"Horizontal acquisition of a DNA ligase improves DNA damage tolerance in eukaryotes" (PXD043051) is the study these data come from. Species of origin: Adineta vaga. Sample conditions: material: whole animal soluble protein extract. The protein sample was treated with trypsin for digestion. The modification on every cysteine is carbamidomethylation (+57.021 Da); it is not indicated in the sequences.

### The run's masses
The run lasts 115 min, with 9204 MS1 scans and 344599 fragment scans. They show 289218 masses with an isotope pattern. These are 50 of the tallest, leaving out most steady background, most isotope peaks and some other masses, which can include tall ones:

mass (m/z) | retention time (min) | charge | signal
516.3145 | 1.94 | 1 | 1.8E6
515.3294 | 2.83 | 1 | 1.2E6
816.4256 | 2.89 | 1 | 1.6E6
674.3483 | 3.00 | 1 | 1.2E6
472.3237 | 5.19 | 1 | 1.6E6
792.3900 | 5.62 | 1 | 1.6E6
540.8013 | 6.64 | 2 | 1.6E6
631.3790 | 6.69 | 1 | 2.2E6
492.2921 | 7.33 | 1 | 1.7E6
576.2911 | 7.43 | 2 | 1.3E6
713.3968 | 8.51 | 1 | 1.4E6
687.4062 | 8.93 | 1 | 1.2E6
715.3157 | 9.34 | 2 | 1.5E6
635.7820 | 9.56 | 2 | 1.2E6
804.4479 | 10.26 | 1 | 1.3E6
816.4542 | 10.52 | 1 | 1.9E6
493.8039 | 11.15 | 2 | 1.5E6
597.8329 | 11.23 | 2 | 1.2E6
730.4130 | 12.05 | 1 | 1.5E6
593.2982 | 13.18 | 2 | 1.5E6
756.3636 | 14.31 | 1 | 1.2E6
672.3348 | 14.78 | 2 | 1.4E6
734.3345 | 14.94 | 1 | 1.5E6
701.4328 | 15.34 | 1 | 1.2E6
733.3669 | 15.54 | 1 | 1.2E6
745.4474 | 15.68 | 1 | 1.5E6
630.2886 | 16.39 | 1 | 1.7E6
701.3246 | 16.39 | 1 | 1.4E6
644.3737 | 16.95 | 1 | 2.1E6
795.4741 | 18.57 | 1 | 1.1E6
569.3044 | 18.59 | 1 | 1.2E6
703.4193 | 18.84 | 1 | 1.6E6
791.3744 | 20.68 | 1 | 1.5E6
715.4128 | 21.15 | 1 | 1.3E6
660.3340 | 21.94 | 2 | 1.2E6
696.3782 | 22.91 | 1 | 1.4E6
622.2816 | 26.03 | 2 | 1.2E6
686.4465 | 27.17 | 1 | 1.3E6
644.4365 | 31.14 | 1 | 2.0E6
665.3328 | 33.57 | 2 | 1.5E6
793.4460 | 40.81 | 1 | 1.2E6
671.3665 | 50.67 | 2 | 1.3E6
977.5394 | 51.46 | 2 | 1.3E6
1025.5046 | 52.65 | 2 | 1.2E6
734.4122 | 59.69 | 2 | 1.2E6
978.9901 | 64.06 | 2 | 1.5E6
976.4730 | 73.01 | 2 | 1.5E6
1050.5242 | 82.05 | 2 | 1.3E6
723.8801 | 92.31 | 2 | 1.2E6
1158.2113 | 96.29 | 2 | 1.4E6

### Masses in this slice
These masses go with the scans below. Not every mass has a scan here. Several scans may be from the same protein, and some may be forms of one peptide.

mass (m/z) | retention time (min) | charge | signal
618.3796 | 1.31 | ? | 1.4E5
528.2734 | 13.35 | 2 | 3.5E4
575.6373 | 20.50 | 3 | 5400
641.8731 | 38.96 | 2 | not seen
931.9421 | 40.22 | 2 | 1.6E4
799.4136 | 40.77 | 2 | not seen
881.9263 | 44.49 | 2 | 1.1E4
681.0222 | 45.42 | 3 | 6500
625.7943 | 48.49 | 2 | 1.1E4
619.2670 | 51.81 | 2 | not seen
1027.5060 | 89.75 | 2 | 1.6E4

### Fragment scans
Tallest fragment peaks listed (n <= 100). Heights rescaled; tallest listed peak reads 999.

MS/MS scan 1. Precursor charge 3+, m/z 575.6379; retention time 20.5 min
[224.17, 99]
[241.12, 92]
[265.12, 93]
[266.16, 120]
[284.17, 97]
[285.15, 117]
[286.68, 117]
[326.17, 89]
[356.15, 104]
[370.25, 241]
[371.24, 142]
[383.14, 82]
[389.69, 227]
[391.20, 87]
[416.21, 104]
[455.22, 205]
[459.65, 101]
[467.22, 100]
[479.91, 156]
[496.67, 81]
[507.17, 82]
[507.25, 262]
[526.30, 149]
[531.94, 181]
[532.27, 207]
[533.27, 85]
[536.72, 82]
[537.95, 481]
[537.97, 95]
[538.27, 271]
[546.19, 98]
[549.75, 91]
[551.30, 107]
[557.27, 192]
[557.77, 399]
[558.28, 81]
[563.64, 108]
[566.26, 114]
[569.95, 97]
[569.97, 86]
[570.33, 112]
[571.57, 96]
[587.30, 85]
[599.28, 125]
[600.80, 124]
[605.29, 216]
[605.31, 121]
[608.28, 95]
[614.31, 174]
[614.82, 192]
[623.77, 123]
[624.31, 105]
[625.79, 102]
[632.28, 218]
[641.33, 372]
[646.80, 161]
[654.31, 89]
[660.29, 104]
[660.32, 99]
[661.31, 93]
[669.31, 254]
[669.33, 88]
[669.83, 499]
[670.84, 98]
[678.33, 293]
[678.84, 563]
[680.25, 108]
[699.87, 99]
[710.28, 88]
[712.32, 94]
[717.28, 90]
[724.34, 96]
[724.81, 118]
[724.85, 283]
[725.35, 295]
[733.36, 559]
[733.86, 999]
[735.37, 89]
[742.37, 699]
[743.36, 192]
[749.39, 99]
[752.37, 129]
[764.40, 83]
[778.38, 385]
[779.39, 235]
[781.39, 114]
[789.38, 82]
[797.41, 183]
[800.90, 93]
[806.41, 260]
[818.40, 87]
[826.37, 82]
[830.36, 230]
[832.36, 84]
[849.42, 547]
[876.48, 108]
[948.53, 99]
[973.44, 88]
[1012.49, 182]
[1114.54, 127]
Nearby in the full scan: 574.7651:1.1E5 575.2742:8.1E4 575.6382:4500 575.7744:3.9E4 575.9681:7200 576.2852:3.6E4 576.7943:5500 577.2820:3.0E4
Annotation: 224.17: b2-H2O+, 266.16: y2-H2O+, 284.17: y2+, 370.25: b3+, 389.69: y6++, 526.30: y4+, 557.27: y9++, 569.97: p-NH3+++, 605.29: y10-NH3++, 624.31: y5-NH3+, 641.33: y5+, 669.33: y11-H2O++, 669.83: y11-NH3++, 678.33: y11++, 733.36: y12-H2O++, 733.86: y12-NH3++, 742.37: y12++, 778.38: y6+, 781.39: b13-NH3++, 797.41: y13-H2O++, 806.41: y13++
Match: LKQELAYTHDELHK (confidence 99%)
Source protein: Golgin-84 (EDS130_LOCUS4990, A0A813SWZ9, Adineta ricciae)

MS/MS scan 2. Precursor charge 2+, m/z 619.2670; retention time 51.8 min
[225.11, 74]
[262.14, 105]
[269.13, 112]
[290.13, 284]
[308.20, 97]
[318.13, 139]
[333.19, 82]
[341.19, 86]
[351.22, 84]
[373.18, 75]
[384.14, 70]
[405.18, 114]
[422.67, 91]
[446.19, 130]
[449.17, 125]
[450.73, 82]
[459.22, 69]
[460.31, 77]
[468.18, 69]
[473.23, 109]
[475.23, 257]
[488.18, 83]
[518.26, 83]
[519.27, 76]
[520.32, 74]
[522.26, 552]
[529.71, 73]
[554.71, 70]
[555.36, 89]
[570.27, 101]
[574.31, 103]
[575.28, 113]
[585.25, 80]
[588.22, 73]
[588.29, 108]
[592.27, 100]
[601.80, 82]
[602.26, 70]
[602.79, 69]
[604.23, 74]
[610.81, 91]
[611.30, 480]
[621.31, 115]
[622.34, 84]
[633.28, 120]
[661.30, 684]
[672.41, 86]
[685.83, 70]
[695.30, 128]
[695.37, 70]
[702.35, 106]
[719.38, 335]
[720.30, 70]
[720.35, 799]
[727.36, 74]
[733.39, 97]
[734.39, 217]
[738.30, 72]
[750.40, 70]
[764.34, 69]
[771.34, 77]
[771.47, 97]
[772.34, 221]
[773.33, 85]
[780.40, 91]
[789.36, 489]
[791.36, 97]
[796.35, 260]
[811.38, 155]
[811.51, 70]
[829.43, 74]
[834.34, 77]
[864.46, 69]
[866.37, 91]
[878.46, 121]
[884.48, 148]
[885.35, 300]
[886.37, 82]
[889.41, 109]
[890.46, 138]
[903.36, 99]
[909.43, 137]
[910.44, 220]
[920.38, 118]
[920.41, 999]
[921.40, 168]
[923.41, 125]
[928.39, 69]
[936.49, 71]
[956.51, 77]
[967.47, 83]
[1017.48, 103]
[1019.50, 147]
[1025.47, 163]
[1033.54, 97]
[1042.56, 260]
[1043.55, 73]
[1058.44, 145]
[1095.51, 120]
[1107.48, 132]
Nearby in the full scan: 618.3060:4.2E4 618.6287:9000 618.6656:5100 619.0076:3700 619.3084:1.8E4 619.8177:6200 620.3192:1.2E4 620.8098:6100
Annotation: 290.13: a2+, 318.13: b2+, 446.19: int WMQ, 449.17: b3+, 475.23: y4+, 661.30: y5+, 772.34: y6-NH3+, 789.36: y6+
Match: MWMQWGDQR (confidence 98%)
Source protein: a variant or close relative of Uncharacterized protein (EDS130_LOCUS11685, A0A814BFA8, Adineta ricciae)
Likely also present: AFEGIPTPYDK/2 at m/z 619.31, with 262.14: y2+, 405.18: b4+, 518.26: b5+, 522.26: y4+, 720.35: y6+, 890.46: y8+, 1019.50: y9+

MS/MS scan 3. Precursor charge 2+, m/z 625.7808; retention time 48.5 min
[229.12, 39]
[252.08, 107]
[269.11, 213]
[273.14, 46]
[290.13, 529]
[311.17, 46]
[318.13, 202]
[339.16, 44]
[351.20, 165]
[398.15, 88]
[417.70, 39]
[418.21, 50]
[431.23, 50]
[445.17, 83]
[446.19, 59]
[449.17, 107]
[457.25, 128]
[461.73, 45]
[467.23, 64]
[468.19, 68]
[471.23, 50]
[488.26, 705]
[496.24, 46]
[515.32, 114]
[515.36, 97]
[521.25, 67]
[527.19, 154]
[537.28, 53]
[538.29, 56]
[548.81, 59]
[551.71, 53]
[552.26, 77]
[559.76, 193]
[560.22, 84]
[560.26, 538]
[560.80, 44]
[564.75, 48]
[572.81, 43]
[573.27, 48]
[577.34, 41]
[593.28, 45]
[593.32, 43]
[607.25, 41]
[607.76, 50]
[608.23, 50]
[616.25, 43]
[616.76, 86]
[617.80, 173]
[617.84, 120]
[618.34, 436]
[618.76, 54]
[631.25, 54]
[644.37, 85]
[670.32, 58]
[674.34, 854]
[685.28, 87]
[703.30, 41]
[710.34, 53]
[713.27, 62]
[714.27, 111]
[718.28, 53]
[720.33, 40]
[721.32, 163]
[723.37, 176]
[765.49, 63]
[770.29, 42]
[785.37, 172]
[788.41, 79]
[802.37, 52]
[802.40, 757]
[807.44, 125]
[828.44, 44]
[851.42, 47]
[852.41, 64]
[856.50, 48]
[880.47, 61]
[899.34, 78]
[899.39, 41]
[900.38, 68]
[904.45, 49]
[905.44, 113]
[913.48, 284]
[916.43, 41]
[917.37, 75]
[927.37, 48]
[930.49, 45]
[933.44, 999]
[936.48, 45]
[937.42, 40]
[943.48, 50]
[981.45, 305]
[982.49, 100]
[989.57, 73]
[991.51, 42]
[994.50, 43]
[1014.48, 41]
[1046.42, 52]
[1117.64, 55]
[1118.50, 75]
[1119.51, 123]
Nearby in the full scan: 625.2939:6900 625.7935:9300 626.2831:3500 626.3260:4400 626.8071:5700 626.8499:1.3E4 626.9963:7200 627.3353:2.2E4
Annotation: 290.13: a2+, 318.13: b2+, 446.19: int WMQ, 449.17: b3+, 467.23: y7++, 471.23: y4-NH3+, 488.26: y4+, 560.26: y8++, 674.34: y5+, 785.37: y6-NH3+, 802.40: y6+, 933.44: y7+, 1119.51: y8+
Match: MWMQWGQQR (confidence 99%)
Source protein: Uncharacterized protein (EDS130_LOCUS11685, A0A814BFA8, Adineta ricciae)
Likely also present: MHEEWWFGK/2 at m/z 625.28, with 269.11: b2+, 351.20: y3+, 398.15: b3+, 527.19: b4+, 537.28: y4+, 713.27: b5+, 899.34: b6+, 981.45: y7+, 1046.42: b7+, 1118.50: y8+

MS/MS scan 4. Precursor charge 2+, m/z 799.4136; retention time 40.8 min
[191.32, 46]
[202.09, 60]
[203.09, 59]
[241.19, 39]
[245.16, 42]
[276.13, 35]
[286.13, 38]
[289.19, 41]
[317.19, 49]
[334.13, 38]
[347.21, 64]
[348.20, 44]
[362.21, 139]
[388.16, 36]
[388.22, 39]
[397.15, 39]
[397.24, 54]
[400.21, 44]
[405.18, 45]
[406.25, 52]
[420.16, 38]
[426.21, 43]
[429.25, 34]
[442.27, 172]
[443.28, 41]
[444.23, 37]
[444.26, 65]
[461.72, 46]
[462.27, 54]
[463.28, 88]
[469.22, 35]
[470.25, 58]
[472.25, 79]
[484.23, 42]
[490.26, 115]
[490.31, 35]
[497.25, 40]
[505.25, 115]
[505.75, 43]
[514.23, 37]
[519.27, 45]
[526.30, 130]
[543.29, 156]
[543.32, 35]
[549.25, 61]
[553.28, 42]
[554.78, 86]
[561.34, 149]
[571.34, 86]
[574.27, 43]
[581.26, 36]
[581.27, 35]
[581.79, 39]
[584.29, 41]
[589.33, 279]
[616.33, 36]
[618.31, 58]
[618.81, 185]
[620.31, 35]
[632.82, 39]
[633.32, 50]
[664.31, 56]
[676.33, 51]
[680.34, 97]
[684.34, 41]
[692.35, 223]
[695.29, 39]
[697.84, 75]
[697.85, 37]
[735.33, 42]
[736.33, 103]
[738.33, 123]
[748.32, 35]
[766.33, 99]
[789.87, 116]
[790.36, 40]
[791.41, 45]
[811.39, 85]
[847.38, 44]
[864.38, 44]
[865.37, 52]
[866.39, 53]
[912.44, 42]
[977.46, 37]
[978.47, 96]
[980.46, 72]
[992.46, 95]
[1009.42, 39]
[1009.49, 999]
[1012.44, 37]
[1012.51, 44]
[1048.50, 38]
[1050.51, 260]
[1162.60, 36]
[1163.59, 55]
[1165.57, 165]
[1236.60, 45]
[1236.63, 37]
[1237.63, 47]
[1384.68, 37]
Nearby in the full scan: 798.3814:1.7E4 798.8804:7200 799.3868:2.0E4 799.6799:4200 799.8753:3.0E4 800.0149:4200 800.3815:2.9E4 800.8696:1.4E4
Annotation: 362.21: b3+, 429.25: y4+, 462.27: a5+, 472.25: b5-H2O+, 490.26: b5+, 505.25: y9++, 519.27: b10-H2O++, 543.29: y5+, 554.78: y10++, 561.34: a6+, 589.33: b6+, 618.81: y12++, 633.32: b12-H2O++, 680.34: y6+, 692.35: y13++, 695.29: int PTMHNN, 811.39: y7+, 912.44: y8+, 992.46: y9-NH3+, 1009.49: y9+, 1165.57: y11+, 1236.60: y12+
Match: TLFAGVPTMHNNAPK (confidence 99%)
Source protein: Uncharacterized protein (EDS130_LOCUS11685, A0A814BFA8, Adineta ricciae)

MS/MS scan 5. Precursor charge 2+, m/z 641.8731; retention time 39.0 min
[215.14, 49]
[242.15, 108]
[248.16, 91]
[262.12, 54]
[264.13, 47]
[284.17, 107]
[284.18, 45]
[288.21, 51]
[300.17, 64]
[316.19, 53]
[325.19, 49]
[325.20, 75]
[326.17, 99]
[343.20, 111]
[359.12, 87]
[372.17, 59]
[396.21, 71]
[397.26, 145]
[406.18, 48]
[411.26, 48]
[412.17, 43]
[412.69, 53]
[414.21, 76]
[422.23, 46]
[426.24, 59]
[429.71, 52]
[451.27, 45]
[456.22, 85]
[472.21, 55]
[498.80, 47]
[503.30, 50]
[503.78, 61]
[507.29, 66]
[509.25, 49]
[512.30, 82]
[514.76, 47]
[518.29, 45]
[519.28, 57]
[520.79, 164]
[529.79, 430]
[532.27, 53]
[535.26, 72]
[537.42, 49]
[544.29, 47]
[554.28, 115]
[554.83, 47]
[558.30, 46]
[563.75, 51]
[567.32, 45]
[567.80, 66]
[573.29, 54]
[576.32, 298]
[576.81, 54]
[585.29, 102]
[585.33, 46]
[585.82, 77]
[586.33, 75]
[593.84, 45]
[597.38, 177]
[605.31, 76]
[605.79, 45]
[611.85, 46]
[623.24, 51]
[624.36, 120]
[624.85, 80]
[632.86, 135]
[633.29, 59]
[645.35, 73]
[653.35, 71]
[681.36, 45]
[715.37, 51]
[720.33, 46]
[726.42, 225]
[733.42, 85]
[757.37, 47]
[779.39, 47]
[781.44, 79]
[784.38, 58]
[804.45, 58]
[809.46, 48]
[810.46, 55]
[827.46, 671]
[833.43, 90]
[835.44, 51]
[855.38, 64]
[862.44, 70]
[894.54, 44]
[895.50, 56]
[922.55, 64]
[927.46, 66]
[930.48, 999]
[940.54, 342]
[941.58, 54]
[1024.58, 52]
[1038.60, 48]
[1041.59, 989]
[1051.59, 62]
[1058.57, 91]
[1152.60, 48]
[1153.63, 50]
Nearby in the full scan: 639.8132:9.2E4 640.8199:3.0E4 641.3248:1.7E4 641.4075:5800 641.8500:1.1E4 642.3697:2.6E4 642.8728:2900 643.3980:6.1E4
Annotation: 242.15: b2+, 284.17: y2+, 316.19: int TLT, 325.19: b3-H2O+, 326.17: b3-NH3+, 343.20: b3+, 397.26: y3+, 451.27: int SLIH, 512.30: y9-H2O++, 576.32: y10-H2O++, 576.81: y10-NH3++, 585.33: y10++, 597.38: y5+, 632.86: p-H2O++, 726.42: y6+, 809.46: y7-H2O+, 827.46: y7+, 940.54: y8+, 1024.58: y9-NH3+, 1041.59: y9+
Match: LQTLTESLIHK (confidence 99%)
Source protein: Golgin-84 (EDS130_LOCUS4990, A0A813SWZ9, Adineta ricciae)

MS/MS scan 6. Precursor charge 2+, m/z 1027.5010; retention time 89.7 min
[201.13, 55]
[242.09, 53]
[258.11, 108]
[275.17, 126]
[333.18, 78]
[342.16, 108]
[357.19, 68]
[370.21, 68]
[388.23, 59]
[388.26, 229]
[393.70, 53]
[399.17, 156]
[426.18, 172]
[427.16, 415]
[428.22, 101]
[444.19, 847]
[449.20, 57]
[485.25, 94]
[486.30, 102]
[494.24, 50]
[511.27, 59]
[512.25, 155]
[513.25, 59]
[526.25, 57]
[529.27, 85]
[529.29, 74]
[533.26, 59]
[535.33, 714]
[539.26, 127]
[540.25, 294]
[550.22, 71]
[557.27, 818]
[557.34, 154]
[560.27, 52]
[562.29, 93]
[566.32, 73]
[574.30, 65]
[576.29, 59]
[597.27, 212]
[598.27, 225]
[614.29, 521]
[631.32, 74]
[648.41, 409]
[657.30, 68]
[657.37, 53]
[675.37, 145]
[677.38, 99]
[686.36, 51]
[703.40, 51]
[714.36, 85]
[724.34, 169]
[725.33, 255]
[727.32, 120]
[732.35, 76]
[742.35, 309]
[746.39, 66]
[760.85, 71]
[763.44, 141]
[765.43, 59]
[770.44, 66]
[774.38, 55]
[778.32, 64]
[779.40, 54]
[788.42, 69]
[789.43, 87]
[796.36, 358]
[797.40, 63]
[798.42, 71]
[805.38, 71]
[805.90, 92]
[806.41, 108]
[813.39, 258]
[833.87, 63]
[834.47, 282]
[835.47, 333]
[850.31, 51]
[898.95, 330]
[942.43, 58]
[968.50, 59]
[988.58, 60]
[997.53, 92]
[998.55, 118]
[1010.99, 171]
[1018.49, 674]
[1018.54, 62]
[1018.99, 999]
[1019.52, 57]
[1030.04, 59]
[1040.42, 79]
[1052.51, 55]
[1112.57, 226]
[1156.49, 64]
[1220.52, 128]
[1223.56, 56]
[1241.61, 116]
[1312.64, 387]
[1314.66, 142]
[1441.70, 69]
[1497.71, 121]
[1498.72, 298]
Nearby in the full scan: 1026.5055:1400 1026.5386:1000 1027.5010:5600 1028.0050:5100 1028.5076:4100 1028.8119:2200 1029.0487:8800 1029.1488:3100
Annotation: 258.11: b2+, 275.17: y2+, 357.19: int WLG, 370.21: int LGQA, 388.26: y3+, 426.18: b3-H2O+, 427.16: b3-NH3+, 444.19: b3+, 485.25: int WLGQ, 535.33: y4+, 539.26: b4-H2O+, 540.25: b4-NH3+, 557.27: b4+, 597.27: b5-NH3+, 614.29: b5+, 648.41: y5+, 714.36: a6+, 724.34: b6-H2O+, 725.33: b6-NH3+, 742.35: b6+, 763.44: y6+, 796.36: b7-NH3+, 797.40: y14-NH3++, 805.90: y14++, 813.39: b7+, 834.47: y7+, 898.95: y15++, 942.43: b8+, 997.53: y8+, 1018.49: p-H2O++, 1018.99: p-NH3++, 1040.42: b9-NH3+, 1112.57: y9+, 1220.52: b10+, 1241.61: y10+, 1312.64: y11+, 1497.71: y13+
Match: QEWLGQAEDYADIFLQK (confidence 99%)
Source protein: a variant or close relative of Uncharacterized protein (EDS130_LOCUS11685, A0A814BFA8, Adineta ricciae)

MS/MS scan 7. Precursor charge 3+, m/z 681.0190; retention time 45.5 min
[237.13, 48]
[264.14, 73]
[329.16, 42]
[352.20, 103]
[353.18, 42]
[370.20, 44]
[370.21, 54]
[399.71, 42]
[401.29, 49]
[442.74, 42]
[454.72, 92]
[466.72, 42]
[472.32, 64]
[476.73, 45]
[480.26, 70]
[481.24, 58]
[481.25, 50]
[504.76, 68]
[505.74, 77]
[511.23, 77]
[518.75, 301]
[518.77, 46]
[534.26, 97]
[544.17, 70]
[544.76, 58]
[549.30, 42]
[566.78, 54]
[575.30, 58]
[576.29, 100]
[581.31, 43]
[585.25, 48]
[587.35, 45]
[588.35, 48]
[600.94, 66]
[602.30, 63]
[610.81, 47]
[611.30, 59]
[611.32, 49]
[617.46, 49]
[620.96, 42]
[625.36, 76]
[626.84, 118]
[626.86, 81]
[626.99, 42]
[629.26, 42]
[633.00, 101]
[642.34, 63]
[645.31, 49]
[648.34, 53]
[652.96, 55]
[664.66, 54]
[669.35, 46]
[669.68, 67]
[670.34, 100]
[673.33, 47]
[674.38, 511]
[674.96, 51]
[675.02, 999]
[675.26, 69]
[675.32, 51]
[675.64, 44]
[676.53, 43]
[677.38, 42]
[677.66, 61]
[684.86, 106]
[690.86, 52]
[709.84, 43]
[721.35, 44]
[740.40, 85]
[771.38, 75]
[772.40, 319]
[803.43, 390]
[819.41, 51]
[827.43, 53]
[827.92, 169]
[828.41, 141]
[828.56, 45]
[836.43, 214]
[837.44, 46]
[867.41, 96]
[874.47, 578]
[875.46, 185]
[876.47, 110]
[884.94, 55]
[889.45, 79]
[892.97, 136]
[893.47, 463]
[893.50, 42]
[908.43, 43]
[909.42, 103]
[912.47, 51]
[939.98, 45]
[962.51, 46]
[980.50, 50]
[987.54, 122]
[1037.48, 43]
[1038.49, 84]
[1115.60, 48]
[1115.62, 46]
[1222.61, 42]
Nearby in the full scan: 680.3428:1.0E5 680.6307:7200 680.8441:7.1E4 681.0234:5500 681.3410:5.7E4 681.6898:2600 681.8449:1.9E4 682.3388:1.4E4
Annotation: 352.20: b3-H2O+, 353.18: b3-NH3+, 370.21: b3+, 401.29: y3+, 454.72: b7-H2O++, 472.32: y4+, 480.26: b4-H2O+, 481.24: b4-NH3+, 518.75: b8-H2O++, 549.30: y10-H2O++, 575.30: b9-H2O++, 587.35: y5+, 610.81: b10-H2O++, 611.30: b10-NH3++, 611.32: b10-H2O++ isotope, 626.84: y11++, 674.38: y6+, 675.02: p-H2O+++, 675.32: b11-H2O++, 690.86: y12++, 771.38: b6-H2O+, 772.40: y13++, 803.43: y7+, 827.43: y14-H2O++, 827.92: y14-NH3++, 836.43: y14++, 874.47: y8+, 892.97: y15++, 908.43: b7-H2O+, 909.42: b7-NH3+, 987.54: y9+, 1037.48: b8-NH3+, 1115.60: y10+
Match: QQIQYQHQIAESDALLR (confidence 99%)
Source protein: a variant or close relative of Golgin-84 (EDS130_LOCUS4990, A0A813SWZ9, Adineta ricciae)

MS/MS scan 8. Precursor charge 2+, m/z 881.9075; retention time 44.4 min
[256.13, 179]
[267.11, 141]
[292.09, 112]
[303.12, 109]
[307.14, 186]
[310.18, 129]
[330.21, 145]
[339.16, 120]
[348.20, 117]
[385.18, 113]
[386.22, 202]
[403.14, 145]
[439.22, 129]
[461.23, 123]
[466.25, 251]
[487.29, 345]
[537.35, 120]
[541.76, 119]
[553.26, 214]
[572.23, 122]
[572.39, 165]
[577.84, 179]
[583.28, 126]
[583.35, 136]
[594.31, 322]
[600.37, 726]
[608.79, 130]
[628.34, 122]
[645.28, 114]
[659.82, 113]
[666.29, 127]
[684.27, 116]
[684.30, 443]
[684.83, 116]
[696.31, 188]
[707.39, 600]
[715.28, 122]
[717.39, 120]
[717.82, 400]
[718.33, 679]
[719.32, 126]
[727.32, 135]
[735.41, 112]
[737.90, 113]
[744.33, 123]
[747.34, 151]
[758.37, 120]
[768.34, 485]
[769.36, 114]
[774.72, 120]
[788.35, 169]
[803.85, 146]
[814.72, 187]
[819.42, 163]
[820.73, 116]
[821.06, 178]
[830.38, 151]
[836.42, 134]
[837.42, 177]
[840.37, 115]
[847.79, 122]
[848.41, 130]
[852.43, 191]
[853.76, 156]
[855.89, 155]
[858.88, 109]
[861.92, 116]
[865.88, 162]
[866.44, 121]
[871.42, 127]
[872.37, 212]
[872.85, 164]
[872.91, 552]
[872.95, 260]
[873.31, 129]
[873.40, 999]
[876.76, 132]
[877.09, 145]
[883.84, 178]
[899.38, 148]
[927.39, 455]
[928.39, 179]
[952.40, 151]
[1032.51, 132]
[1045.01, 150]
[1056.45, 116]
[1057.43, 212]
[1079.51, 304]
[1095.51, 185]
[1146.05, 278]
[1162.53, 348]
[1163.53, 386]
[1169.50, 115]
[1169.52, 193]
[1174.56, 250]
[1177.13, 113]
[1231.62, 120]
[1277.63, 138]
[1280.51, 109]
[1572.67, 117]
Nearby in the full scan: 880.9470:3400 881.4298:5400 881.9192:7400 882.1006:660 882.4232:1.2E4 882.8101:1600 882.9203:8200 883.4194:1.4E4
Annotation: 310.18: y2+, 439.22: y3+, 466.25: b4+, 553.26: y4+, 594.31: b5+, 666.29: y5-H2O+, 684.30: y5+, 707.39: b6+, 717.82: y11++, 718.33: b12-H2O++, 727.32: b12++, 768.34: y12++, 819.42: b7-NH3+, 836.42: b7+, 872.91: p-H2O++, 873.40: p-NH3++, 927.39: y7+, 1056.45: y8+, 1079.51: b9+, 1169.52: y9+
Match: NLTHQIEQDMNEYK (confidence 99%)
Source protein: Golgin-84 (EDS130_LOCUS4990, A0A813SWZ9, Adineta ricciae)

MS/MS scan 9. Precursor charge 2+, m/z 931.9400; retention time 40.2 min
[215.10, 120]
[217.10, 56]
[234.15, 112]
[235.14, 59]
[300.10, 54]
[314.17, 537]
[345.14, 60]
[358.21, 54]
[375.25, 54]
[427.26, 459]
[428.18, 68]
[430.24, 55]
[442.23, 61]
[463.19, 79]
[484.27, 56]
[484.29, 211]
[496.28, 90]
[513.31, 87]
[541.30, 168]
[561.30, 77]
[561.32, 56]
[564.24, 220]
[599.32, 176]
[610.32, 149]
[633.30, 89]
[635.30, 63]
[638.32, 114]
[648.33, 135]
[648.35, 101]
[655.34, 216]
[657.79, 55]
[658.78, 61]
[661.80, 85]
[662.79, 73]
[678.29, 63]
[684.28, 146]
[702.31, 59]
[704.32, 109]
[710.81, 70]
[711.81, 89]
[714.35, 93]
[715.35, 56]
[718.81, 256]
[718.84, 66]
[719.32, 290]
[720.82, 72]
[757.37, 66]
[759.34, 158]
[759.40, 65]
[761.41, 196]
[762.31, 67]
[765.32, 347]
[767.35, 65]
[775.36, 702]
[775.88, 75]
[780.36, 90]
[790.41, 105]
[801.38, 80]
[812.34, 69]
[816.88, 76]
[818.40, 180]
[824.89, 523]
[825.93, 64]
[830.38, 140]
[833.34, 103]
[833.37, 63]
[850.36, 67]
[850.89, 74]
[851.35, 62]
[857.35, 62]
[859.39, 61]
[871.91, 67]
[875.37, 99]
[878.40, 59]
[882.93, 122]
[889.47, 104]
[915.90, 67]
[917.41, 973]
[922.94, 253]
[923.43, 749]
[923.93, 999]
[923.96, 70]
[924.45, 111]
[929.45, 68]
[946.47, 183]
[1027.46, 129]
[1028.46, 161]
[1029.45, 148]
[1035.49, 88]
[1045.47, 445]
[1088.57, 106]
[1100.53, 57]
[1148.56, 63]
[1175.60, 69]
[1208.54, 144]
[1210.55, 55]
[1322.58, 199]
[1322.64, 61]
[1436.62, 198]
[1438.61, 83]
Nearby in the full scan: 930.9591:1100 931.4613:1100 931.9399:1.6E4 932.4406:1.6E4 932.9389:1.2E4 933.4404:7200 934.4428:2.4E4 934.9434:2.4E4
Annotation: 215.10: b2+, 234.15: y2+, 314.17: b3+, 427.26: b4+, 484.29: y4+, 541.30: b5+, 599.32: y5+, 655.34: b6+, 661.80: y11++, 718.81: y12++, 719.32: y12++ isotope, 759.34: y6+, 775.36: y13++, 790.41: a7+, 801.38: b7-NH3+, 818.40: b7+, 824.89: y14++, 830.38: y7+, 917.41: y8+, 922.94: p-H2O++, 923.43: p-NH3++, 923.93: p-NH3++ isotope, 946.47: b8+, 1027.46: y9-H2O+, 1028.46: y9-H2O+ isotope, 1045.47: y9+, 1208.54: y10+, 1322.58: y11+, 1436.62: y12+
Match: DVVLNNYQSACDHLSK (confidence 75%)

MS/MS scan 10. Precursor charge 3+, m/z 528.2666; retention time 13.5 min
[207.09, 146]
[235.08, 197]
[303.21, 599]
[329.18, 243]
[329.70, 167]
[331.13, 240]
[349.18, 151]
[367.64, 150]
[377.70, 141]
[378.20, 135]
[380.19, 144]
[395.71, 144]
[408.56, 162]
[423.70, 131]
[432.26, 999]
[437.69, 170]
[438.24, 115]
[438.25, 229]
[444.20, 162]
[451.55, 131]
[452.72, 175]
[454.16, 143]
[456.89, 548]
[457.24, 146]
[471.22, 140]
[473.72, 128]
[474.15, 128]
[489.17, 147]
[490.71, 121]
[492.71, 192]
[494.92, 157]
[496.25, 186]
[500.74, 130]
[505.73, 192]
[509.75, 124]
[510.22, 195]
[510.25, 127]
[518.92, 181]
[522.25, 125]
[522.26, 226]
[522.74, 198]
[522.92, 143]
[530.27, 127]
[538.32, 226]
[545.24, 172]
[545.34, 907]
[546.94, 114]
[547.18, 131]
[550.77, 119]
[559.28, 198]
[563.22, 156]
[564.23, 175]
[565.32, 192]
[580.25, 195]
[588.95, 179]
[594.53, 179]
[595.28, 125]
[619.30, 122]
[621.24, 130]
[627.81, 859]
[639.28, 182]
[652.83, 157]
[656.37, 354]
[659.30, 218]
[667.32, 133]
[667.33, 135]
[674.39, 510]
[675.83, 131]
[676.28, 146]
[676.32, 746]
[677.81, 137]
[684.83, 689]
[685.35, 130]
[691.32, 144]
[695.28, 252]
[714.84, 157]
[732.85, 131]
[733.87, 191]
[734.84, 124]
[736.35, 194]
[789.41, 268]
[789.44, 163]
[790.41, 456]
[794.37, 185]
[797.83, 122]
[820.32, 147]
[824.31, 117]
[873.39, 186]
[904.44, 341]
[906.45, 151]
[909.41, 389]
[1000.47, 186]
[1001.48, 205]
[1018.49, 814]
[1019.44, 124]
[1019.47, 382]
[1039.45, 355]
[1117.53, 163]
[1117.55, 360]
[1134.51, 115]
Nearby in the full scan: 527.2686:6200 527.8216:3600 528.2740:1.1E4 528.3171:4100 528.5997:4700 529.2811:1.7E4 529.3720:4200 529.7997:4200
Annotation: 303.21: y2+, 329.18: b3+, 432.26: y3+, 444.20: y7-NH3++, 452.72: y7++, 456.89: y11+++, 474.15: int NDDE, 500.74: y8-H2O++, 509.75: y8++, 510.25: y8++ isotope, 522.26: p-H2O+++, 545.34: y4+, 550.77: y9-NH3++, 559.28: y9++, 565.32: b5+, 619.30: y10-NH3++, 627.81: y10++, 656.37: y5-H2O+, 674.39: y5+, 675.83: y11-H2O++, 676.32: y11-NH3++, 684.83: y11++, 732.85: y12-NH3++, 789.41: y6+, 794.37: b7+, 904.44: y7+, 909.41: b8+, 1000.47: y8-H2O+, 1001.48: y8-H2O+ isotope, 1018.49: y8+, 1117.55: y9+, 1134.51: b10-NH3+
Match: TINHVNDDELEKR (confidence 99%)
Source protein: Golgin-84 (EDS130_LOCUS4990, A0A813SWZ9, Adineta ricciae)

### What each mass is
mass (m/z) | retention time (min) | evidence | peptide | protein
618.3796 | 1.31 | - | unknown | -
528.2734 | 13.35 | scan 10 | TINHVNDDELEKR | Golgin-84 (A0A813SWZ9)
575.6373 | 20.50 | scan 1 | LKQELAYTHDELHK | Golgin-84 (A0A813SWZ9)
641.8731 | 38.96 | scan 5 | LQTLTESLIHK | Golgin-84 (A0A813SWZ9)
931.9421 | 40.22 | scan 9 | DVVLNNYQSACDHLSK (uncertain) | -
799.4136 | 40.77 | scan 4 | TLFAGVPTMHNNAPK | Uncharacterized protein (A0A814BFA8)
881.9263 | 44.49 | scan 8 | NLTHQIEQDMNEYK | Golgin-84 (A0A813SWZ9)
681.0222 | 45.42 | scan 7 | QQIQYQHQIAESDALLR | a variant or close relative of Golgin-84 (A0A813SWZ9)
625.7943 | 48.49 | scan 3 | MWMQWGQQR | Uncharacterized protein (A0A814BFA8)
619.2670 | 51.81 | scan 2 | MWMQWGDQR | a variant or close relative of Uncharacterized protein (A0A814BFA8)
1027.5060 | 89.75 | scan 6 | QEWLGQAEDYADIFLQK | a variant or close relative of Uncharacterized protein (A0A814BFA8)

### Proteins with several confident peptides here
- Scans 1, 5, 7, 8 and 10: 5 peptides of Golgin-84 (EDS130_LOCUS4990, A0A813SWZ9, Adineta ricciae) or of its close relatives.
- Scans 2, 3, 4 and 6: 4 peptides of Uncharacterized protein (EDS130_LOCUS11685, A0A814BFA8, Adineta ricciae) or of its close relatives.